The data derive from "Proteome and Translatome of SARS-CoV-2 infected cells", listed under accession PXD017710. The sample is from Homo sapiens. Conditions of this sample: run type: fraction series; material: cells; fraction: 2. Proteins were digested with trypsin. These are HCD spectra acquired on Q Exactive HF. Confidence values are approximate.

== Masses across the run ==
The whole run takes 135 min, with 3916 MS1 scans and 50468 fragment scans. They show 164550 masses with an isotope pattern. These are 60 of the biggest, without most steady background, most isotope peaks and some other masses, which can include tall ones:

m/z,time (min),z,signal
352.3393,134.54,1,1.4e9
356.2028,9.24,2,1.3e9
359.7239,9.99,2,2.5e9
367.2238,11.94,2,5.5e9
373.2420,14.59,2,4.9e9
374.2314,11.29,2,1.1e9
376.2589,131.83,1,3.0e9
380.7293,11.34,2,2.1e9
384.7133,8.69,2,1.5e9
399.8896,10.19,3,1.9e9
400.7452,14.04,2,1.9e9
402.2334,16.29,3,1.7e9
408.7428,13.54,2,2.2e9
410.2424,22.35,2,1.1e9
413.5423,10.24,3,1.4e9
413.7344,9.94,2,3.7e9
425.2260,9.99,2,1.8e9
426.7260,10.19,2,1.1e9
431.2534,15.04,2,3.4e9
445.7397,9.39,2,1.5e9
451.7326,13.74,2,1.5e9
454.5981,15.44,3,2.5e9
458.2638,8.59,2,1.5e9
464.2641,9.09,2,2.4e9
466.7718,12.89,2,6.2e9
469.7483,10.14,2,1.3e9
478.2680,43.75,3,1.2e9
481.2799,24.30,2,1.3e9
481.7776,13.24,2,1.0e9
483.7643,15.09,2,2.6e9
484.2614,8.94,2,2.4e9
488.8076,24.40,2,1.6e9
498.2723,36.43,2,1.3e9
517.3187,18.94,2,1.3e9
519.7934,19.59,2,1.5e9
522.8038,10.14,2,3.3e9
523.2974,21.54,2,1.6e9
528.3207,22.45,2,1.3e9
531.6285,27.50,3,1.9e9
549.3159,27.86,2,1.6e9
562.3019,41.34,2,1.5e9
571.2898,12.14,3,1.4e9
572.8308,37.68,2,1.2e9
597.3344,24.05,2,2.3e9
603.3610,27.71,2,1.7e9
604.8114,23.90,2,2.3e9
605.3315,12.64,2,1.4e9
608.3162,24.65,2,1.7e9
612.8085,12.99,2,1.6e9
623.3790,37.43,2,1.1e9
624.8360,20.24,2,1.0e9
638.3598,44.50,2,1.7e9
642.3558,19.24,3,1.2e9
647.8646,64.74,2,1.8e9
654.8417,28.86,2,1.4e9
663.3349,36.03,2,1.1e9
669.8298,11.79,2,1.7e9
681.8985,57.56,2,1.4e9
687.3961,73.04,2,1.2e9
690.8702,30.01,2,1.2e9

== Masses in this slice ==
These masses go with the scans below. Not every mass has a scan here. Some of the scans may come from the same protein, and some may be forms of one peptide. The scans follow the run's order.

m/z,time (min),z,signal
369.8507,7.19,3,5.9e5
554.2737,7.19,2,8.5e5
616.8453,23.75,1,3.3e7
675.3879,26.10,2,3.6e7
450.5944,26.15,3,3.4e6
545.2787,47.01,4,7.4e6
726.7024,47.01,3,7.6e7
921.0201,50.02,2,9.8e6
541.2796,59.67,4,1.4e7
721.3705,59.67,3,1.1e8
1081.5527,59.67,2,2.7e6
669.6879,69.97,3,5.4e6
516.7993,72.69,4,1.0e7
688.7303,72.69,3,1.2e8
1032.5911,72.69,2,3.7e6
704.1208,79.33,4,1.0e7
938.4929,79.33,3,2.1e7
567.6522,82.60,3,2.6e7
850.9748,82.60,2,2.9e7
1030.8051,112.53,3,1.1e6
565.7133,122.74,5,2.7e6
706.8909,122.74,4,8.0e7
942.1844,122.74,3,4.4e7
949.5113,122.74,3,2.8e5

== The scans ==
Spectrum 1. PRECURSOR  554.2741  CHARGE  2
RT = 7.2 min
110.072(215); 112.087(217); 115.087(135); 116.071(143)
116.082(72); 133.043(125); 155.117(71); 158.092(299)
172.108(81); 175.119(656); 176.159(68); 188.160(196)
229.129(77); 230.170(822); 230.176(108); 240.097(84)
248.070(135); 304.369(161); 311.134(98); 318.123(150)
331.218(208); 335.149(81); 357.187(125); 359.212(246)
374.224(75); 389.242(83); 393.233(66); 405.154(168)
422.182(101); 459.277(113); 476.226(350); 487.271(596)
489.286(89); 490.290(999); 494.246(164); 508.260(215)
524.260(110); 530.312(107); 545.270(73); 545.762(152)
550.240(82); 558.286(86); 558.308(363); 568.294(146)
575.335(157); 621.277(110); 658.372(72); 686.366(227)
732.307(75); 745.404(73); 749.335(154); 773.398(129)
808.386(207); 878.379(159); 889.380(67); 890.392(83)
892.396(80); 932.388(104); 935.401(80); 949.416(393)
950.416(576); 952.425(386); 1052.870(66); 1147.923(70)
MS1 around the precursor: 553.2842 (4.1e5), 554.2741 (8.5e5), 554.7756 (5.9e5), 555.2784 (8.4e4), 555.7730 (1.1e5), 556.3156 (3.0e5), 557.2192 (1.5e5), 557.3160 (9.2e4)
Ions assigned: 175.12 -> y1 +R, 335.15 -> y2 +C(+57.02), 422.18 -> y3 +S, 550.24 -> y4 +Q, 621.28 -> y5 +A, 749.34 -> y6 +Q, 359.21 -> b1 +(+229.16)-E, 487.27 -> b2 +Q, 558.31 -> b3 +A, 686.37 -> b4 +Q, 773.40 -> b5 +S, 158.09 -> y1-NH3, 318.12 -> y2-NH3, 405.15 -> y3-NH3, 732.31 -> y6-NH3, 331.22 -> a1, 459.28 -> a2, 530.31 -> a3, 658.37 -> a4, 745.40 -> a5, 545.27 -> p-H2O²⁺, 545.76 -> p-NH3²⁺, 112.09 -> immonium R-NH3, 133.04 -> immonium C(cam), 230.17 -> intact tag
Peptide candidates:
- (+229.16)-EQAQSC(+57.02)R, probability 99%
Source protein: Spectrin alpha chain, non-erythrocytic 1 (SPTAN1, Q13813)

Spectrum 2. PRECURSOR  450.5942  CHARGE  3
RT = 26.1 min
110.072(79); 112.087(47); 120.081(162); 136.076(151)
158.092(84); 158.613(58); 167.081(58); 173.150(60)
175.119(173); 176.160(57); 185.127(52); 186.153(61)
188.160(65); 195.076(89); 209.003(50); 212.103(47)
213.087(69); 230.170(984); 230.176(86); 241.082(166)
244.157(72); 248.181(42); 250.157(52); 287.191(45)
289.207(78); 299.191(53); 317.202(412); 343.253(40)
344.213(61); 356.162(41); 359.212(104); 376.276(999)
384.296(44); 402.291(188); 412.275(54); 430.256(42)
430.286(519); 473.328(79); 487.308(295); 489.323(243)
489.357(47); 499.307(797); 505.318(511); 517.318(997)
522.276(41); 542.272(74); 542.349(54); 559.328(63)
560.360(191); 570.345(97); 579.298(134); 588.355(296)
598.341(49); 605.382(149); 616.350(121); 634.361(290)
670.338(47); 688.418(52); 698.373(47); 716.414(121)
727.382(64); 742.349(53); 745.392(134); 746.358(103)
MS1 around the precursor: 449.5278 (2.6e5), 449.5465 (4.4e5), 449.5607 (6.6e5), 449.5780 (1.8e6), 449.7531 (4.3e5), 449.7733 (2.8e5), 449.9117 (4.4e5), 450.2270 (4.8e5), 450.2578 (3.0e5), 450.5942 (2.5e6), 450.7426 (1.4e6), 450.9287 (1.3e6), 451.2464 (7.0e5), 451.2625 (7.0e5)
Ions assigned: 376.28 -> y1 +K(+229.16), 505.32 -> y2 +E, 634.36 -> y3 +E, 317.20 -> b1 +(+229.16)-S, 430.29 -> b2 +L, 517.32 -> b3 +S, 588.36 -> b4 +A, 716.41 -> b5 +Q, 487.31 -> y2-H2O, 244.16 -> y2-H2O²⁺, 616.35 -> y3-H2O, 745.39 -> y4-NH3, 412.28 -> b2-H2O, 499.31 -> b3-H2O, 570.35 -> b4-H2O, 289.21 -> a1, 402.29 -> a2, 489.32 -> a3, 560.36 -> a4, 688.42 -> a5, 230.17 -> intact tag
Peptide candidates:
- (+229.16)-SLSAQEEK(+229.16), probability 99%
Source protein: Spectrin alpha chain, non-erythrocytic 1 (SPTAN1, Q13813)

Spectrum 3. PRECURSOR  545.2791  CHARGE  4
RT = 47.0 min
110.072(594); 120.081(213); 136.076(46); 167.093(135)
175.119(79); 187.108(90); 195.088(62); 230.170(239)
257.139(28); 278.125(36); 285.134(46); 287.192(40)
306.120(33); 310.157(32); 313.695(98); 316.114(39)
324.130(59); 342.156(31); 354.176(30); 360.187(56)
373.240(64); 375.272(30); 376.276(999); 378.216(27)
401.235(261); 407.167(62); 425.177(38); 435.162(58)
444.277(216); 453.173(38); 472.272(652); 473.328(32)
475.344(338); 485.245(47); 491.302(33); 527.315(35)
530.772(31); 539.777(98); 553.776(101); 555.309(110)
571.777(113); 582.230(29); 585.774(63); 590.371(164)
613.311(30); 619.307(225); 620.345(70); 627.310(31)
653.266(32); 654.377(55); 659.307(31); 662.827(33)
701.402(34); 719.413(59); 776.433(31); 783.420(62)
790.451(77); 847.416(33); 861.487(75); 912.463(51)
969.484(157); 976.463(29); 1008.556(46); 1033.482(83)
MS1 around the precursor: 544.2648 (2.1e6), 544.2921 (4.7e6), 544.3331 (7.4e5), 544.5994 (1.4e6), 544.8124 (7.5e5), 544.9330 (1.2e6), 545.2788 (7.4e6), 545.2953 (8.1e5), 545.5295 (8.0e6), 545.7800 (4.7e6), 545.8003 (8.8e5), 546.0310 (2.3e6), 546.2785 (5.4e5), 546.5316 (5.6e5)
Ions assigned: 376.28 -> y1 +K(+229.16), 475.34 -> y2 +V, 590.37 -> y3 +D, 719.41 -> y4 +E, 790.45 -> y5 +A, 861.49 -> y6 +A, 1008.56 -> y7 +F, 287.19 -> b1 +(+229.16)-G, 401.24 -> b2 +N, 472.27 -> b3 +A, 619.31 -> b4 +M(+15.99), 847.42 -> b6 +VE, 976.46 -> b7 +E, 1033.48 -> b8 +G, 585.77 -> b9²⁺ +H, 659.31 -> b10²⁺ +F, 701.40 -> y4-H2O, 555.31 -> b4-CH4SO, 654.38 -> b5-CH4SO, 783.42 -> b6-CH4SO, 912.46 -> b7-CH4SO, 969.48 -> b8-CH4SO, 373.24 -> a2, 444.28 -> a3, 167.09 -> int. GH-CO, 195.09 -> int. GH, 257.14 -> int. HF-CO, 285.13 -> int. HF, 306.12 -> int. EGH-H2O, 316.11 -> int. EEG, 324.13 -> int. EGH, 342.16 -> int. GHF, 453.17 -> int. EEGH, 110.07 -> immonium H, 120.08 -> immonium F, 230.17 -> intact tag
Peptide candidates:
- (+229.16)-GNAM(+15.99)VEEGHFAAEDVK(+229.16), probability 99%
Source protein: Spectrin alpha chain, non-erythrocytic 1 (SPTAN1, Q13813)

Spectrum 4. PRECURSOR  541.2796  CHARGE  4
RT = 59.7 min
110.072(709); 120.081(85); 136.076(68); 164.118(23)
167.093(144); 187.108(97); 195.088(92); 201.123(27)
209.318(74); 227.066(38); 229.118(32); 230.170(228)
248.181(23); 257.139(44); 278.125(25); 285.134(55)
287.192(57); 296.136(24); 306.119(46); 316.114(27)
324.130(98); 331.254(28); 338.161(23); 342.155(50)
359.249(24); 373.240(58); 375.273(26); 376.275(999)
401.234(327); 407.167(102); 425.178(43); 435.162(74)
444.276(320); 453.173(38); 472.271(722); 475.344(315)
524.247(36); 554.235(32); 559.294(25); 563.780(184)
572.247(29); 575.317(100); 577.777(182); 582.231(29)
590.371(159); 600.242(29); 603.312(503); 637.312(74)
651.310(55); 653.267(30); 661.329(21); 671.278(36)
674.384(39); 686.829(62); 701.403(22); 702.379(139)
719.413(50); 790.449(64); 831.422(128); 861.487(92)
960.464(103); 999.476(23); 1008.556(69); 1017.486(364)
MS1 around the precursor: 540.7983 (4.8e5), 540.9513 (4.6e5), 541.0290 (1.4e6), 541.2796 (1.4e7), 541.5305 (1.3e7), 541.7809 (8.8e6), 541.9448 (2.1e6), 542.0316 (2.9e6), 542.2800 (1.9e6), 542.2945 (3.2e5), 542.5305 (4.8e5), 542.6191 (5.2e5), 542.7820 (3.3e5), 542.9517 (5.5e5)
Compared with scan 3, this peptide measures about 16.00 Da lighter. The peaks in common include scan 3's b3, y1, y2, y3, y4, y5, y6 and y7. Shifted by that mass, divided by the ion's charge: that scan's b4 to 603.31, b6 to 831.42, b7 to 960.46, b8 to 1017.49, b9²⁺ to 577.78.
Ions assigned: 376.28 -> y1 +K(+229.16), 475.34 -> y2 +V, 590.37 -> y3 +D, 719.41 -> y4 +E, 790.45 -> y5 +A, 861.49 -> y6 +A, 1008.56 -> y7 +F, 287.19 -> b1 +(+229.16)-G, 401.23 -> b2 +N, 472.27 -> b3 +A, 603.31 -> b4 +M, 702.38 -> b5 +V, 831.42 -> b6 +E, 960.46 -> b7 +E, 1017.49 -> b8 +G, 577.78 -> b9²⁺ +H, 651.31 -> b10²⁺ +F, 686.83 -> b11²⁺ +A, 359.25 -> y1-NH3, 701.40 -> y4-H2O, 999.48 -> b8-H2O, 373.24 -> a2, 444.28 -> a3, 575.32 -> a4, 674.38 -> a5, 167.09 -> int. GH-CO, 195.09 -> int. GH, 201.12 -> int. VE-CO, 229.12 -> int. VE, 257.14 -> int. HF-CO, 285.13 -> int. HF, 306.12 -> int. EGH-H2O, 316.11 -> int. EEG, 324.13 -> int. EGH, 342.16 -> int. GHF, 453.17 -> int. EEGH, 110.07 -> immonium H, 120.08 -> immonium F, 230.17 -> intact tag
Peptide candidates:
- (+229.16)-GNAMVEEGHFAAEDVK(+229.16), probability 99%
Source protein: Spectrin alpha chain, non-erythrocytic 1 (SPTAN1, Q13813)

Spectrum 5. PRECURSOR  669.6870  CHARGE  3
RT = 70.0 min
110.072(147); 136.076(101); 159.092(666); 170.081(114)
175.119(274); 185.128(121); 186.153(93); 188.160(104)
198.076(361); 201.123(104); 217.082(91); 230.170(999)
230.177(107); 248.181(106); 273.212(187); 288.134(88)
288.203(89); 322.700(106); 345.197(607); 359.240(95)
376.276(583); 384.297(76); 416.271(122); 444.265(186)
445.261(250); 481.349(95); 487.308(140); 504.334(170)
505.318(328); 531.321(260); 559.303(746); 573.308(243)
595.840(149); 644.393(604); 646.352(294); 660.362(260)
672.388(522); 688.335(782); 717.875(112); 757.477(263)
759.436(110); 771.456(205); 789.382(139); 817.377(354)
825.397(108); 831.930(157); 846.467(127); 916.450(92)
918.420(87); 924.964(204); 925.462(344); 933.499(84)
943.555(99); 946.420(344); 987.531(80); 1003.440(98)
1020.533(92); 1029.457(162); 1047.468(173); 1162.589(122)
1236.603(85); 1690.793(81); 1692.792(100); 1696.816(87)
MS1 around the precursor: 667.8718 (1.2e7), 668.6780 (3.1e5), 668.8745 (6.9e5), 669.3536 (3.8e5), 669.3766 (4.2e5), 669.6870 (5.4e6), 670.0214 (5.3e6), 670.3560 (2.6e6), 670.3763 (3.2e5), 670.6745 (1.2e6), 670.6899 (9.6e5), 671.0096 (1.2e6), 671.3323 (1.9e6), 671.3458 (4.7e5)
Ions assigned: 376.28 -> y1 +K(+229.16), 505.32 -> y2 +E, 531.32 -> y6²⁺, 595.84 -> y7²⁺ +E, 660.36 -> y8²⁺ +E, 717.88 -> y9²⁺ +D, 831.93 -> y11²⁺ +VE, 345.20 -> b1 +(+229.16)-D, 444.27 -> b2 +V, 573.31 -> b3 +E, 688.34 -> b4 +D, 817.38 -> b5 +E, 946.42 -> b6 +E, 1047.47 -> b7 +T, 487.31 -> y2-H2O, 644.39 -> y3-NH3, 322.70 -> y3-NH3²⁺, 757.48 -> y4-NH3, 943.56 -> y5-NH3, 1029.46 -> b7-H2O, 416.27 -> a2, 789.38 -> a5, 918.42 -> a6, 288.13 -> int. TW, 159.09 -> immonium W, 230.17 -> intact tag
Peptide candidates:
- (+229.16)-DVEDEETWIREK(+229.16), probability 99%
Source protein: Spectrin alpha chain, non-erythrocytic 1 (SPTAN1, Q13813)

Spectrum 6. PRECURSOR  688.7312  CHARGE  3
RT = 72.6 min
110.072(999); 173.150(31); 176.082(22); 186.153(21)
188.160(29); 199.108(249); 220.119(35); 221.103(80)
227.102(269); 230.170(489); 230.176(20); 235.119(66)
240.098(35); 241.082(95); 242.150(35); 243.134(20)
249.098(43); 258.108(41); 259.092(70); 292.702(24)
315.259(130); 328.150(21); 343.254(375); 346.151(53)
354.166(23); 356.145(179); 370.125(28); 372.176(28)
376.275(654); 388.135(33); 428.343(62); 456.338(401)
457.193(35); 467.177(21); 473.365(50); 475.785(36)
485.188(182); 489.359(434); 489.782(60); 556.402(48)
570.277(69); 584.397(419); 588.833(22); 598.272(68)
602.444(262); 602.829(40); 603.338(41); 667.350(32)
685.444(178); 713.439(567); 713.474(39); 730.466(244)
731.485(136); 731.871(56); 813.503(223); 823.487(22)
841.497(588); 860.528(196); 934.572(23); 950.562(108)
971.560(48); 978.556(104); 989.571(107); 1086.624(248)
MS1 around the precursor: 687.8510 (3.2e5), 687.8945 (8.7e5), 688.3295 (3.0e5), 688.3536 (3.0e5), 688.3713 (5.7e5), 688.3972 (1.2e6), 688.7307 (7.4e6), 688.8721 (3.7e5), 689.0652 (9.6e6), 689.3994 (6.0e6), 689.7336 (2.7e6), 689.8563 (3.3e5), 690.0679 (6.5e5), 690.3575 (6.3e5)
Ions assigned: 376.28 -> y1 +K(+229.16), 489.36 -> y2 +I, 602.44 -> y3 +L, 731.49 -> y4 +E, 860.53 -> y5 +E, 989.57 -> y6 +E, 1086.62 -> y7 +P, 343.25 -> b1 +(+229.16)-L, 456.34 -> b2 +I, 584.40 -> b3 +Q, 713.44 -> b4 +E, 841.50 -> b5 +Q, 978.56 -> b6 +H, 489.78 -> b6²⁺, 602.83 -> b8²⁺ +PE, 667.35 -> b9²⁺ +E, 731.87 -> b10²⁺ +E, 713.47 -> y4-H2O, 971.56 -> y6-H2O, 603.34 -> y8-H2O²⁺, 823.49 -> b5-H2O, 315.26 -> a1, 428.34 -> a2, 556.40 -> a3, 685.44 -> a4, 813.50 -> a5, 950.56 -> a6, 199.11 -> int. PE-CO, 227.10 -> int. PE, 235.12 -> int. HP, 240.10 -> int. QE-H2O, 241.08 -> int. EE-H2O, 242.15 -> int. IQ, 243.13 -> int. EL, 258.11 -> int. QE, 259.09 -> int. EE, 354.17 -> int. EEL-H2O, 356.15 -> int. PEE, 370.13 -> int. EEE-H2O, 372.18 -> int. EEL, 388.14 -> int. EEE, 485.19 -> int. PEEE, 598.27 -> int. PEEEL, 110.07 -> immonium H, 230.17 -> intact tag
Peptide candidates:
- (+229.16)-LIQEQHPEEELIK(+229.16), probability 99%
Source protein: Spectrin alpha chain, non-erythrocytic 1 (SPTAN1, Q13813)

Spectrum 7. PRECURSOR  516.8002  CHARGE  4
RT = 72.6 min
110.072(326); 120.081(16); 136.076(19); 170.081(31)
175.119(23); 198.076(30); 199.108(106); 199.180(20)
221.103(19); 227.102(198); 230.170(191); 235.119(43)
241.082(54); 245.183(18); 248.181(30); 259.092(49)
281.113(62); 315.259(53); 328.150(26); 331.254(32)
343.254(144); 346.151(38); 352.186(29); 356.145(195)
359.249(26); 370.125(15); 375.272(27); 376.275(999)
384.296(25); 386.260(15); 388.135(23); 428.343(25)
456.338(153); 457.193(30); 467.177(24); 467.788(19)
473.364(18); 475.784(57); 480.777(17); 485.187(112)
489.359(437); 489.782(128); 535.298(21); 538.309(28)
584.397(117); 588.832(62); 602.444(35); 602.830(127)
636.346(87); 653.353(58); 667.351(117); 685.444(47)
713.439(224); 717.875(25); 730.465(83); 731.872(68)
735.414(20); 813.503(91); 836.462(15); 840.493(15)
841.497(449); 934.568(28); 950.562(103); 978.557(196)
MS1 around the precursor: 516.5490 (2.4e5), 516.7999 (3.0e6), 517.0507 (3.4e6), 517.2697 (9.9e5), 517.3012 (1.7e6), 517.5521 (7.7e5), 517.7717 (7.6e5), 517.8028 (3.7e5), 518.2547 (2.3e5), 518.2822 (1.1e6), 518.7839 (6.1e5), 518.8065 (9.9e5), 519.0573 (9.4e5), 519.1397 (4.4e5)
The same neutral mass as scan 6, at another charge and at about the same time. Shared peaks include that scan's b6, b6²⁺, b8²⁺, b9²⁺, b10²⁺, y1, y2 and y3.
Ions assigned: 376.28 -> y1 +K(+229.16), 489.36 -> y2 +I, 245.18 -> y2²⁺, 602.44 -> y3 +L, 343.25 -> b1 +(+229.16)-L, 456.34 -> b2 +I, 584.40 -> b3 +Q, 713.44 -> b4 +E, 841.50 -> b5 +Q, 978.56 -> b6 +H, 489.78 -> b6²⁺, 538.31 -> b7²⁺ +P, 602.83 -> b8²⁺ +E, 667.35 -> b9²⁺ +E, 731.87 -> b10²⁺ +E, 359.25 -> y1-NH3, 535.30 -> y7-NH3²⁺, 480.78 -> b6-H2O²⁺, 315.26 -> a1, 428.34 -> a2, 685.44 -> a4, 813.50 -> a5, 950.56 -> a6, 199.11 -> int. PE-CO, 227.10 -> int. PE, 235.12 -> int. HP, 241.08 -> int. EE-H2O, 259.09 -> int. EE, 356.15 -> int. PEE, 370.13 -> int. EEE-H2O, 388.14 -> int. EEE, 485.19 -> int. PEEE, 110.07 -> immonium H, 230.17 -> intact tag
Peptide candidates:
- (+229.16)-LIQEQHPEEELIK(+229.16), probability 99%
Source protein: Spectrin alpha chain, non-erythrocytic 1 (SPTAN1, Q13813)

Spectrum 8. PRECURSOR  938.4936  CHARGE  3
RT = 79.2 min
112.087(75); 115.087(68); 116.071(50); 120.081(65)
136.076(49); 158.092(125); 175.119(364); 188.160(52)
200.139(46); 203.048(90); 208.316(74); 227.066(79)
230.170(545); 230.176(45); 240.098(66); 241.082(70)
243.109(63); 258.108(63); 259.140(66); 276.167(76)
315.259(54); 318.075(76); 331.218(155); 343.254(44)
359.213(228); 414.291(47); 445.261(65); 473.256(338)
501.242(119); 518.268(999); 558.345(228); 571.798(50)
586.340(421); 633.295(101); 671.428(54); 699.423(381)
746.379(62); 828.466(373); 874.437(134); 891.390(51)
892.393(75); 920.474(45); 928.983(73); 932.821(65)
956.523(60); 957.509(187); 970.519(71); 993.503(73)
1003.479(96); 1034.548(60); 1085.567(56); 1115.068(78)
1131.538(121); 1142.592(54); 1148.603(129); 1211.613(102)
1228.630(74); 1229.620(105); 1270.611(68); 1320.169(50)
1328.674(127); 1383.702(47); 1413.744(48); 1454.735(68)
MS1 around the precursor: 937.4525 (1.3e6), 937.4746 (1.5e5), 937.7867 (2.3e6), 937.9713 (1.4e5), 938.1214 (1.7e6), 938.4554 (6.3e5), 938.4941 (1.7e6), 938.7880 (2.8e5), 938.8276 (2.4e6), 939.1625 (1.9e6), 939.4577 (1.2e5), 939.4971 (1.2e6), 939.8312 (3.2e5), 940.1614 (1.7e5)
Ions assigned: 175.12 -> y1 +R, 276.17 -> y2 +T, 518.27 -> y4 +NQ, 633.30 -> y5 +D, 746.38 -> y6 +I, 874.44 -> y7 +Q, 1003.48 -> y8 +E, 1131.54 -> y9 +Q, 928.98 -> y16²⁺, 993.50 -> y17²⁺ +E, 359.21 -> b1 +(+229.16)-E, 473.26 -> b2 +N, 586.34 -> b3 +L, 699.42 -> b4 +L, 828.47 -> b5 +E, 957.51 -> b6 +E, 1085.57 -> b7 +Q, 1142.59 -> b8 +G, 1229.62 -> b9 +S, 1413.74 -> b11 +IA, 970.52 -> b15²⁺, 1034.55 -> b16²⁺ +Q, 1148.60 -> b18²⁺ +ID, 1320.17 -> b21²⁺ +NQT, 158.09 -> y1-NH3, 259.14 -> y2-NH3, 501.24 -> y4-NH3, 1270.61 -> y10-NH3, 1383.70 -> y11-NH3, 1454.74 -> y12-NH3, 920.47 -> y16-NH3²⁺, 1211.61 -> b9-H2O, 331.22 -> a1, 445.26 -> a2, 558.35 -> a3, 671.43 -> a4, 932.82 -> p-NH3³⁺, 240.10 -> int. EQ-H2O, 243.11 -> int. NQ, 258.11 -> int. EQ, 112.09 -> immonium R-NH3, 230.17 -> intact tag
Peptide candidates:
- (+229.16)-ENLLEEQGSIALRQEQIDNQTR, probability 99%
Source protein: Spectrin alpha chain, non-erythrocytic 1 (SPTAN1, Q13813)

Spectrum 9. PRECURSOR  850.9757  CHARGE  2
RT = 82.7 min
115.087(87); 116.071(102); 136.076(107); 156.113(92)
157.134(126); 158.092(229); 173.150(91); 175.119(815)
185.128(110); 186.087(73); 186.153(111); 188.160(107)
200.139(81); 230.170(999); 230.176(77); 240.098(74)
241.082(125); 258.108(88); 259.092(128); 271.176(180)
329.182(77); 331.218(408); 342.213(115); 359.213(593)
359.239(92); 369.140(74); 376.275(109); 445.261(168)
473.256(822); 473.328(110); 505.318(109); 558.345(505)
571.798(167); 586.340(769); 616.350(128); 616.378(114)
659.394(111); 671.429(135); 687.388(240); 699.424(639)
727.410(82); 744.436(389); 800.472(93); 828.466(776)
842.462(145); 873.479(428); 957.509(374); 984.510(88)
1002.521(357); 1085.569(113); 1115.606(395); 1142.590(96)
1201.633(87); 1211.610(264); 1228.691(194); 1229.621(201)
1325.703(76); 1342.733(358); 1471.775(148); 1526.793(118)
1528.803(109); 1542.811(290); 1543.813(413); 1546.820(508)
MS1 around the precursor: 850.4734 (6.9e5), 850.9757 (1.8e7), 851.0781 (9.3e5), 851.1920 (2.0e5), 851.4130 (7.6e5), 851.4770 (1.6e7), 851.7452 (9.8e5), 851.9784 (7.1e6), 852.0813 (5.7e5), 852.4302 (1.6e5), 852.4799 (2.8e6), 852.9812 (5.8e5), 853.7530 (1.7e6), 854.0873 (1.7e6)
Compared with scan 8, the neutral mass is about 1112.52 Da lighter. Recurring here: scan 8's b3, b4, b5, b6, b7, b8, b9 and y1.
Ions assigned: 175.12 -> y1 +R, 359.24 -> y3 +AL, 616.38 -> y6 +GSI, 744.44 -> y7 +Q, 873.48 -> y8 +E, 1002.52 -> y9 +E, 1115.61 -> y10 +L, 1228.69 -> y11 +L, 1342.73 -> y12 +N, 359.21 -> b1 +(+229.16)-E, 473.26 -> b2 +N, 586.34 -> b3 +L, 699.42 -> b4 +L, 828.47 -> b5 +E, 957.51 -> b6 +E, 1085.57 -> b7 +Q, 1142.59 -> b8 +G, 1229.62 -> b9 +S, 158.09 -> y1-NH3, 271.18 -> y2-NH3, 342.21 -> y3-NH3, 727.41 -> y7-NH3, 984.51 -> y9-H2O, 1211.61 -> b9-H2O, 331.22 -> a1, 445.26 -> a2, 558.35 -> a3, 671.43 -> a4, 800.47 -> a5, 1201.63 -> a9, 842.46 -> p-NH3²⁺, 157.13 -> int. IA-CO, 185.13 -> int. IA, 186.09 -> int. QG, 240.10 -> int. EQ-H2O, 241.08 -> int. EE-H2O, 258.11 -> int. EQ, 259.09 -> int. EE, 329.18 -> int. GSIA, 230.17 -> intact tag
Peptide candidates:
- (+229.16)-ENLLEEQGSIALR, probability 99%
Source protein: Spectrin alpha chain, non-erythrocytic 1 (SPTAN1, Q13813)

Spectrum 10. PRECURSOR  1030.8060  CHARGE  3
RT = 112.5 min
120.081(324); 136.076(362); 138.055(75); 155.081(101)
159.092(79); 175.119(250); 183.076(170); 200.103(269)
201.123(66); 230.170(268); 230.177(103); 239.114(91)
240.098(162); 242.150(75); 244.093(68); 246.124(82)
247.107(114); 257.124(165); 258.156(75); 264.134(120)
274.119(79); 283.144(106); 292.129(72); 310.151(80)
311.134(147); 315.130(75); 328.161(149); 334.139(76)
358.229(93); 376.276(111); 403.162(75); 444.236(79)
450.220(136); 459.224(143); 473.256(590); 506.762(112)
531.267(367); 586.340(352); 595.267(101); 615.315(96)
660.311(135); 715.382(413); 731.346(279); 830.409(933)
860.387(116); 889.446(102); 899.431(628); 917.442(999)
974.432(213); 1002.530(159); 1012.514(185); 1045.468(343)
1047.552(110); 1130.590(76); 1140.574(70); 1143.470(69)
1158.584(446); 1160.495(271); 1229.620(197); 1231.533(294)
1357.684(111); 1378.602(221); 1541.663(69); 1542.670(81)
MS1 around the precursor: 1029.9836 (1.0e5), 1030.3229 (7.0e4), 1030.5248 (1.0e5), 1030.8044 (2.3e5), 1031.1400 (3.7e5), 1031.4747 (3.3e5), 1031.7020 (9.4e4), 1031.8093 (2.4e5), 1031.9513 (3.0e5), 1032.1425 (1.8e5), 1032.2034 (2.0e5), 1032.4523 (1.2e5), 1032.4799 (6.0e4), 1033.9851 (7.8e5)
Ions assigned: 175.12 -> y1 +R, 595.27 -> y4 +SWM(+15.99), 358.23 -> b1 +(+229.16)-Q, 473.26 -> b2 +D, 586.34 -> b3 +L, 715.38 -> b4 +E, 830.41 -> b5 +D, 917.44 -> b6 +S, 1158.58 -> b8 +LQ, 1229.62 -> b9 +A, 1357.68 -> b10 +Q, 258.16 -> y2-CH4SO, 444.24 -> y3-CH4SO, 531.27 -> y4-CH4SO, 660.31 -> y5-CH4SO, 731.35 -> y6-CH4SO, 860.39 -> y7-CH4SO, 974.43 -> y8-CH4SO, 1045.47 -> y9-CH4SO, 1160.50 -> y10-CH4SO, 1231.53 -> y11-CH4SO, 1378.60 -> y12-CH4SO, 1541.66 -> y13-CH4SO, 899.43 -> b6-H2O, 1012.51 -> b7-H2O, 1140.57 -> b8-H2O, 889.45 -> a6, 1130.59 -> a8, 200.10 -> int. QA, 201.12 -> int. SL, 242.15 -> int. LQ, 244.09 -> int. NE, 246.12 -> int. SW-CO, 257.12 -> int. QQ, 264.13 -> int. QY-CO, 274.12 -> int. SW, 292.13 -> int. QY, 315.13 -> int. ANE, 328.16 -> int. QAQ, 334.14 -> int. FAD, 403.16 -> int. ESW, 120.08 -> immonium F, 136.08 -> immonium Y, 159.09 -> immonium W, 230.17 -> intact tag, 1542.67 -> y13-CH4SO isotope
Peptide candidates:
- (+229.16)-QDLEDSLQAQQYFADANEAESWM(+15.99)R, probability 90%
Source protein: Spectrin alpha chain, non-erythrocytic 1 (SPTAN1, Q13813)

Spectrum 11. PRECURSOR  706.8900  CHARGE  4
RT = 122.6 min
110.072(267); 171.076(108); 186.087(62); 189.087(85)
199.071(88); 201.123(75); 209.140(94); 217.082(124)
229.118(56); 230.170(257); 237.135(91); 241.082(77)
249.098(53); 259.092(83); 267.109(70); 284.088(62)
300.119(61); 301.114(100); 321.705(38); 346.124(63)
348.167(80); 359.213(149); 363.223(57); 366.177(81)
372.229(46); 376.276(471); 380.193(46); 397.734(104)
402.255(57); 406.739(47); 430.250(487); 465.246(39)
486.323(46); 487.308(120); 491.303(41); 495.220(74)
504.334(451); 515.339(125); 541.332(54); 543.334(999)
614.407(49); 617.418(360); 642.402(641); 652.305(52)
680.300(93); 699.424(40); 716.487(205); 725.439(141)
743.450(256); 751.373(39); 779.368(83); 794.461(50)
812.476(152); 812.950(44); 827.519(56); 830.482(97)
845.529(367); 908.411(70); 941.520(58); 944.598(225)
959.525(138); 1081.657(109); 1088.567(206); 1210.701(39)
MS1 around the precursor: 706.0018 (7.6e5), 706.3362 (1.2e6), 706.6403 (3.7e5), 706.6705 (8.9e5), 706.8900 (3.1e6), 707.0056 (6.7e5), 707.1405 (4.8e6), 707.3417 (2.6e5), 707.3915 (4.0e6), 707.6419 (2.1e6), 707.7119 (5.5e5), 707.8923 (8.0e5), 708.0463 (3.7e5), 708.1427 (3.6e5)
Ions assigned: 376.28 -> y1 +K(+229.16), 504.33 -> y2 +Q, 617.42 -> y3 +L, 716.49 -> y4 +V, 845.53 -> y5 +E, 944.60 -> y6 +V, 1081.66 -> y7 +H, 541.33 -> y7²⁺, 1210.70 -> y8 +E, 359.21 -> b1 +(+229.16)-E, 430.25 -> b2 +A, 543.33 -> b3 +I, 642.40 -> b4 +V, 743.45 -> b5 +T, 830.48 -> b6 +S, 959.53 -> b7 +E, 1088.57 -> b8 +E, 486.32 -> y2-H2O, 487.31 -> y2-NH3, 827.52 -> y5-H2O, 725.44 -> b5-H2O, 812.48 -> b6-H2O, 941.52 -> b7-H2O, 402.26 -> a2, 515.34 -> a3, 614.41 -> a4, 171.08 -> int. TS-H2O, 186.09 -> int. GQ, 189.09 -> int. TS, 199.07 -> int. SE-H2O, 201.12 -> int. VT, 209.14 -> int. HV-CO, 217.08 -> int. SE, 229.12 -> int. DL, 237.14 -> int. HV, 241.08 -> int. EE-H2O, 249.10 -> int. EH-H2O, 259.09 -> int. EE, 267.11 -> int. EH, 301.11 -> int. GQD, 346.12 -> int. SEE, 348.17 -> int. EHV-H2O, 366.18 -> int. EHV, 380.19 -> int. LEH, 465.25 -> int. HVEV, 495.22 -> int. DLEH, 110.07 -> immonium H, 230.17 -> intact tag
Peptide candidates:
- (+229.16)-EAIVTSEELGQDLEHVEVLQK(+229.16), probability 99%
Source protein: Spectrin alpha chain, non-erythrocytic 1 (SPTAN1, Q13813)

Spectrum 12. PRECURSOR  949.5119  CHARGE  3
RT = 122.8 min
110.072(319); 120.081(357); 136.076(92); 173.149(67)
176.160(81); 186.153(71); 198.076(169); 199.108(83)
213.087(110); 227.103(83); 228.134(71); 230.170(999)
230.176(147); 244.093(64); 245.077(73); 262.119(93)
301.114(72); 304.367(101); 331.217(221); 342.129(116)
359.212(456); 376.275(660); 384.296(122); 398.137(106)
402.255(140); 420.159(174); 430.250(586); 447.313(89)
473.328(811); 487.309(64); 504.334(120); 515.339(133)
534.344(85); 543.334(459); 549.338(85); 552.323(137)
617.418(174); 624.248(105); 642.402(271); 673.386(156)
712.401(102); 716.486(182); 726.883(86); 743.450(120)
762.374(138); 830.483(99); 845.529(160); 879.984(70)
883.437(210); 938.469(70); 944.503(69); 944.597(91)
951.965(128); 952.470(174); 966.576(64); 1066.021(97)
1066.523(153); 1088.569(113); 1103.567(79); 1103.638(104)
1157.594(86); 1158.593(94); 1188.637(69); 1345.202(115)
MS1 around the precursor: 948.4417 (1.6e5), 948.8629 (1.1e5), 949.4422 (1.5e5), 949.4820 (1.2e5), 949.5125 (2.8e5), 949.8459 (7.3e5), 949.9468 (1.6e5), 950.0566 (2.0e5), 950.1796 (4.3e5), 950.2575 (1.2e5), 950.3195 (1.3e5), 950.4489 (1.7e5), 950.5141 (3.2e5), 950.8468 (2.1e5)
Ions assigned: nothing assigned
Peptide candidates: no peptide assigned

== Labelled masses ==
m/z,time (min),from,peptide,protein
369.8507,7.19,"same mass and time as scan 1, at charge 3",(+229.16)-EQAQSC(+57.02)R,SPTAN1
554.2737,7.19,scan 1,(+229.16)-EQAQSC(+57.02)R,SPTAN1
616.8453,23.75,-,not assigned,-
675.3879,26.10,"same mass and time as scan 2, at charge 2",(+229.16)-SLSAQEEK(+229.16),SPTAN1
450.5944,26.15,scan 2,(+229.16)-SLSAQEEK(+229.16),SPTAN1
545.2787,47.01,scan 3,(+229.16)-GNAM(+15.99)VEEGHFAAEDVK(+229.16),SPTAN1
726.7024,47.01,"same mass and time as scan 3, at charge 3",(+229.16)-GNAM(+15.99)VEEGHFAAEDVK(+229.16),SPTAN1
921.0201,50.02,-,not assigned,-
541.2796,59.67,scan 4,(+229.16)-GNAMVEEGHFAAEDVK(+229.16),SPTAN1
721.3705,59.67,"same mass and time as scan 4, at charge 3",(+229.16)-GNAMVEEGHFAAEDVK(+229.16),SPTAN1
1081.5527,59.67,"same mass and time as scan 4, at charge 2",(+229.16)-GNAMVEEGHFAAEDVK(+229.16),SPTAN1
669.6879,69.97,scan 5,(+229.16)-DVEDEETWIREK(+229.16),SPTAN1
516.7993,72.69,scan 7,(+229.16)-LIQEQHPEEELIK(+229.16),SPTAN1
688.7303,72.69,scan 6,(+229.16)-LIQEQHPEEELIK(+229.16),SPTAN1
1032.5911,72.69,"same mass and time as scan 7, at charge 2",(+229.16)-LIQEQHPEEELIK(+229.16),SPTAN1
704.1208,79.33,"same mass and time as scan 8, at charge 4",(+229.16)-ENLLEEQGSIALRQEQIDNQTR,SPTAN1
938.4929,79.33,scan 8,(+229.16)-ENLLEEQGSIALRQEQIDNQTR,SPTAN1
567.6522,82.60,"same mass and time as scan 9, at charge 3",(+229.16)-ENLLEEQGSIALR,SPTAN1
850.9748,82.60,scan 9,(+229.16)-ENLLEEQGSIALR,SPTAN1
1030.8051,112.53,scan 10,(+229.16)-QDLEDSLQAQQYFADANEAESWM(+15.99)R,SPTAN1
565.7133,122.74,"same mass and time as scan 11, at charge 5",(+229.16)-EAIVTSEELGQDLEHVEVLQK(+229.16),SPTAN1
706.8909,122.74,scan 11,(+229.16)-EAIVTSEELGQDLEHVEVLQK(+229.16),SPTAN1
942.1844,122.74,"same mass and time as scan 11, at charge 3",(+229.16)-EAIVTSEELGQDLEHVEVLQK(+229.16),SPTAN1
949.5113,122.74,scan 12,not assigned,-

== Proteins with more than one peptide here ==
- Scans 1, 2, 3, 4, 5, 6, 7, 8, 9, 10 and 11: 9 peptides of Spectrin alpha chain, non-erythrocytic 1 (SPTAN1, Q13813). These scans cover residues 169-189, 215-227, 515-522, 792-803, 847-862, 884-907, 951-957 and 1033-1054 of its 2472 residues.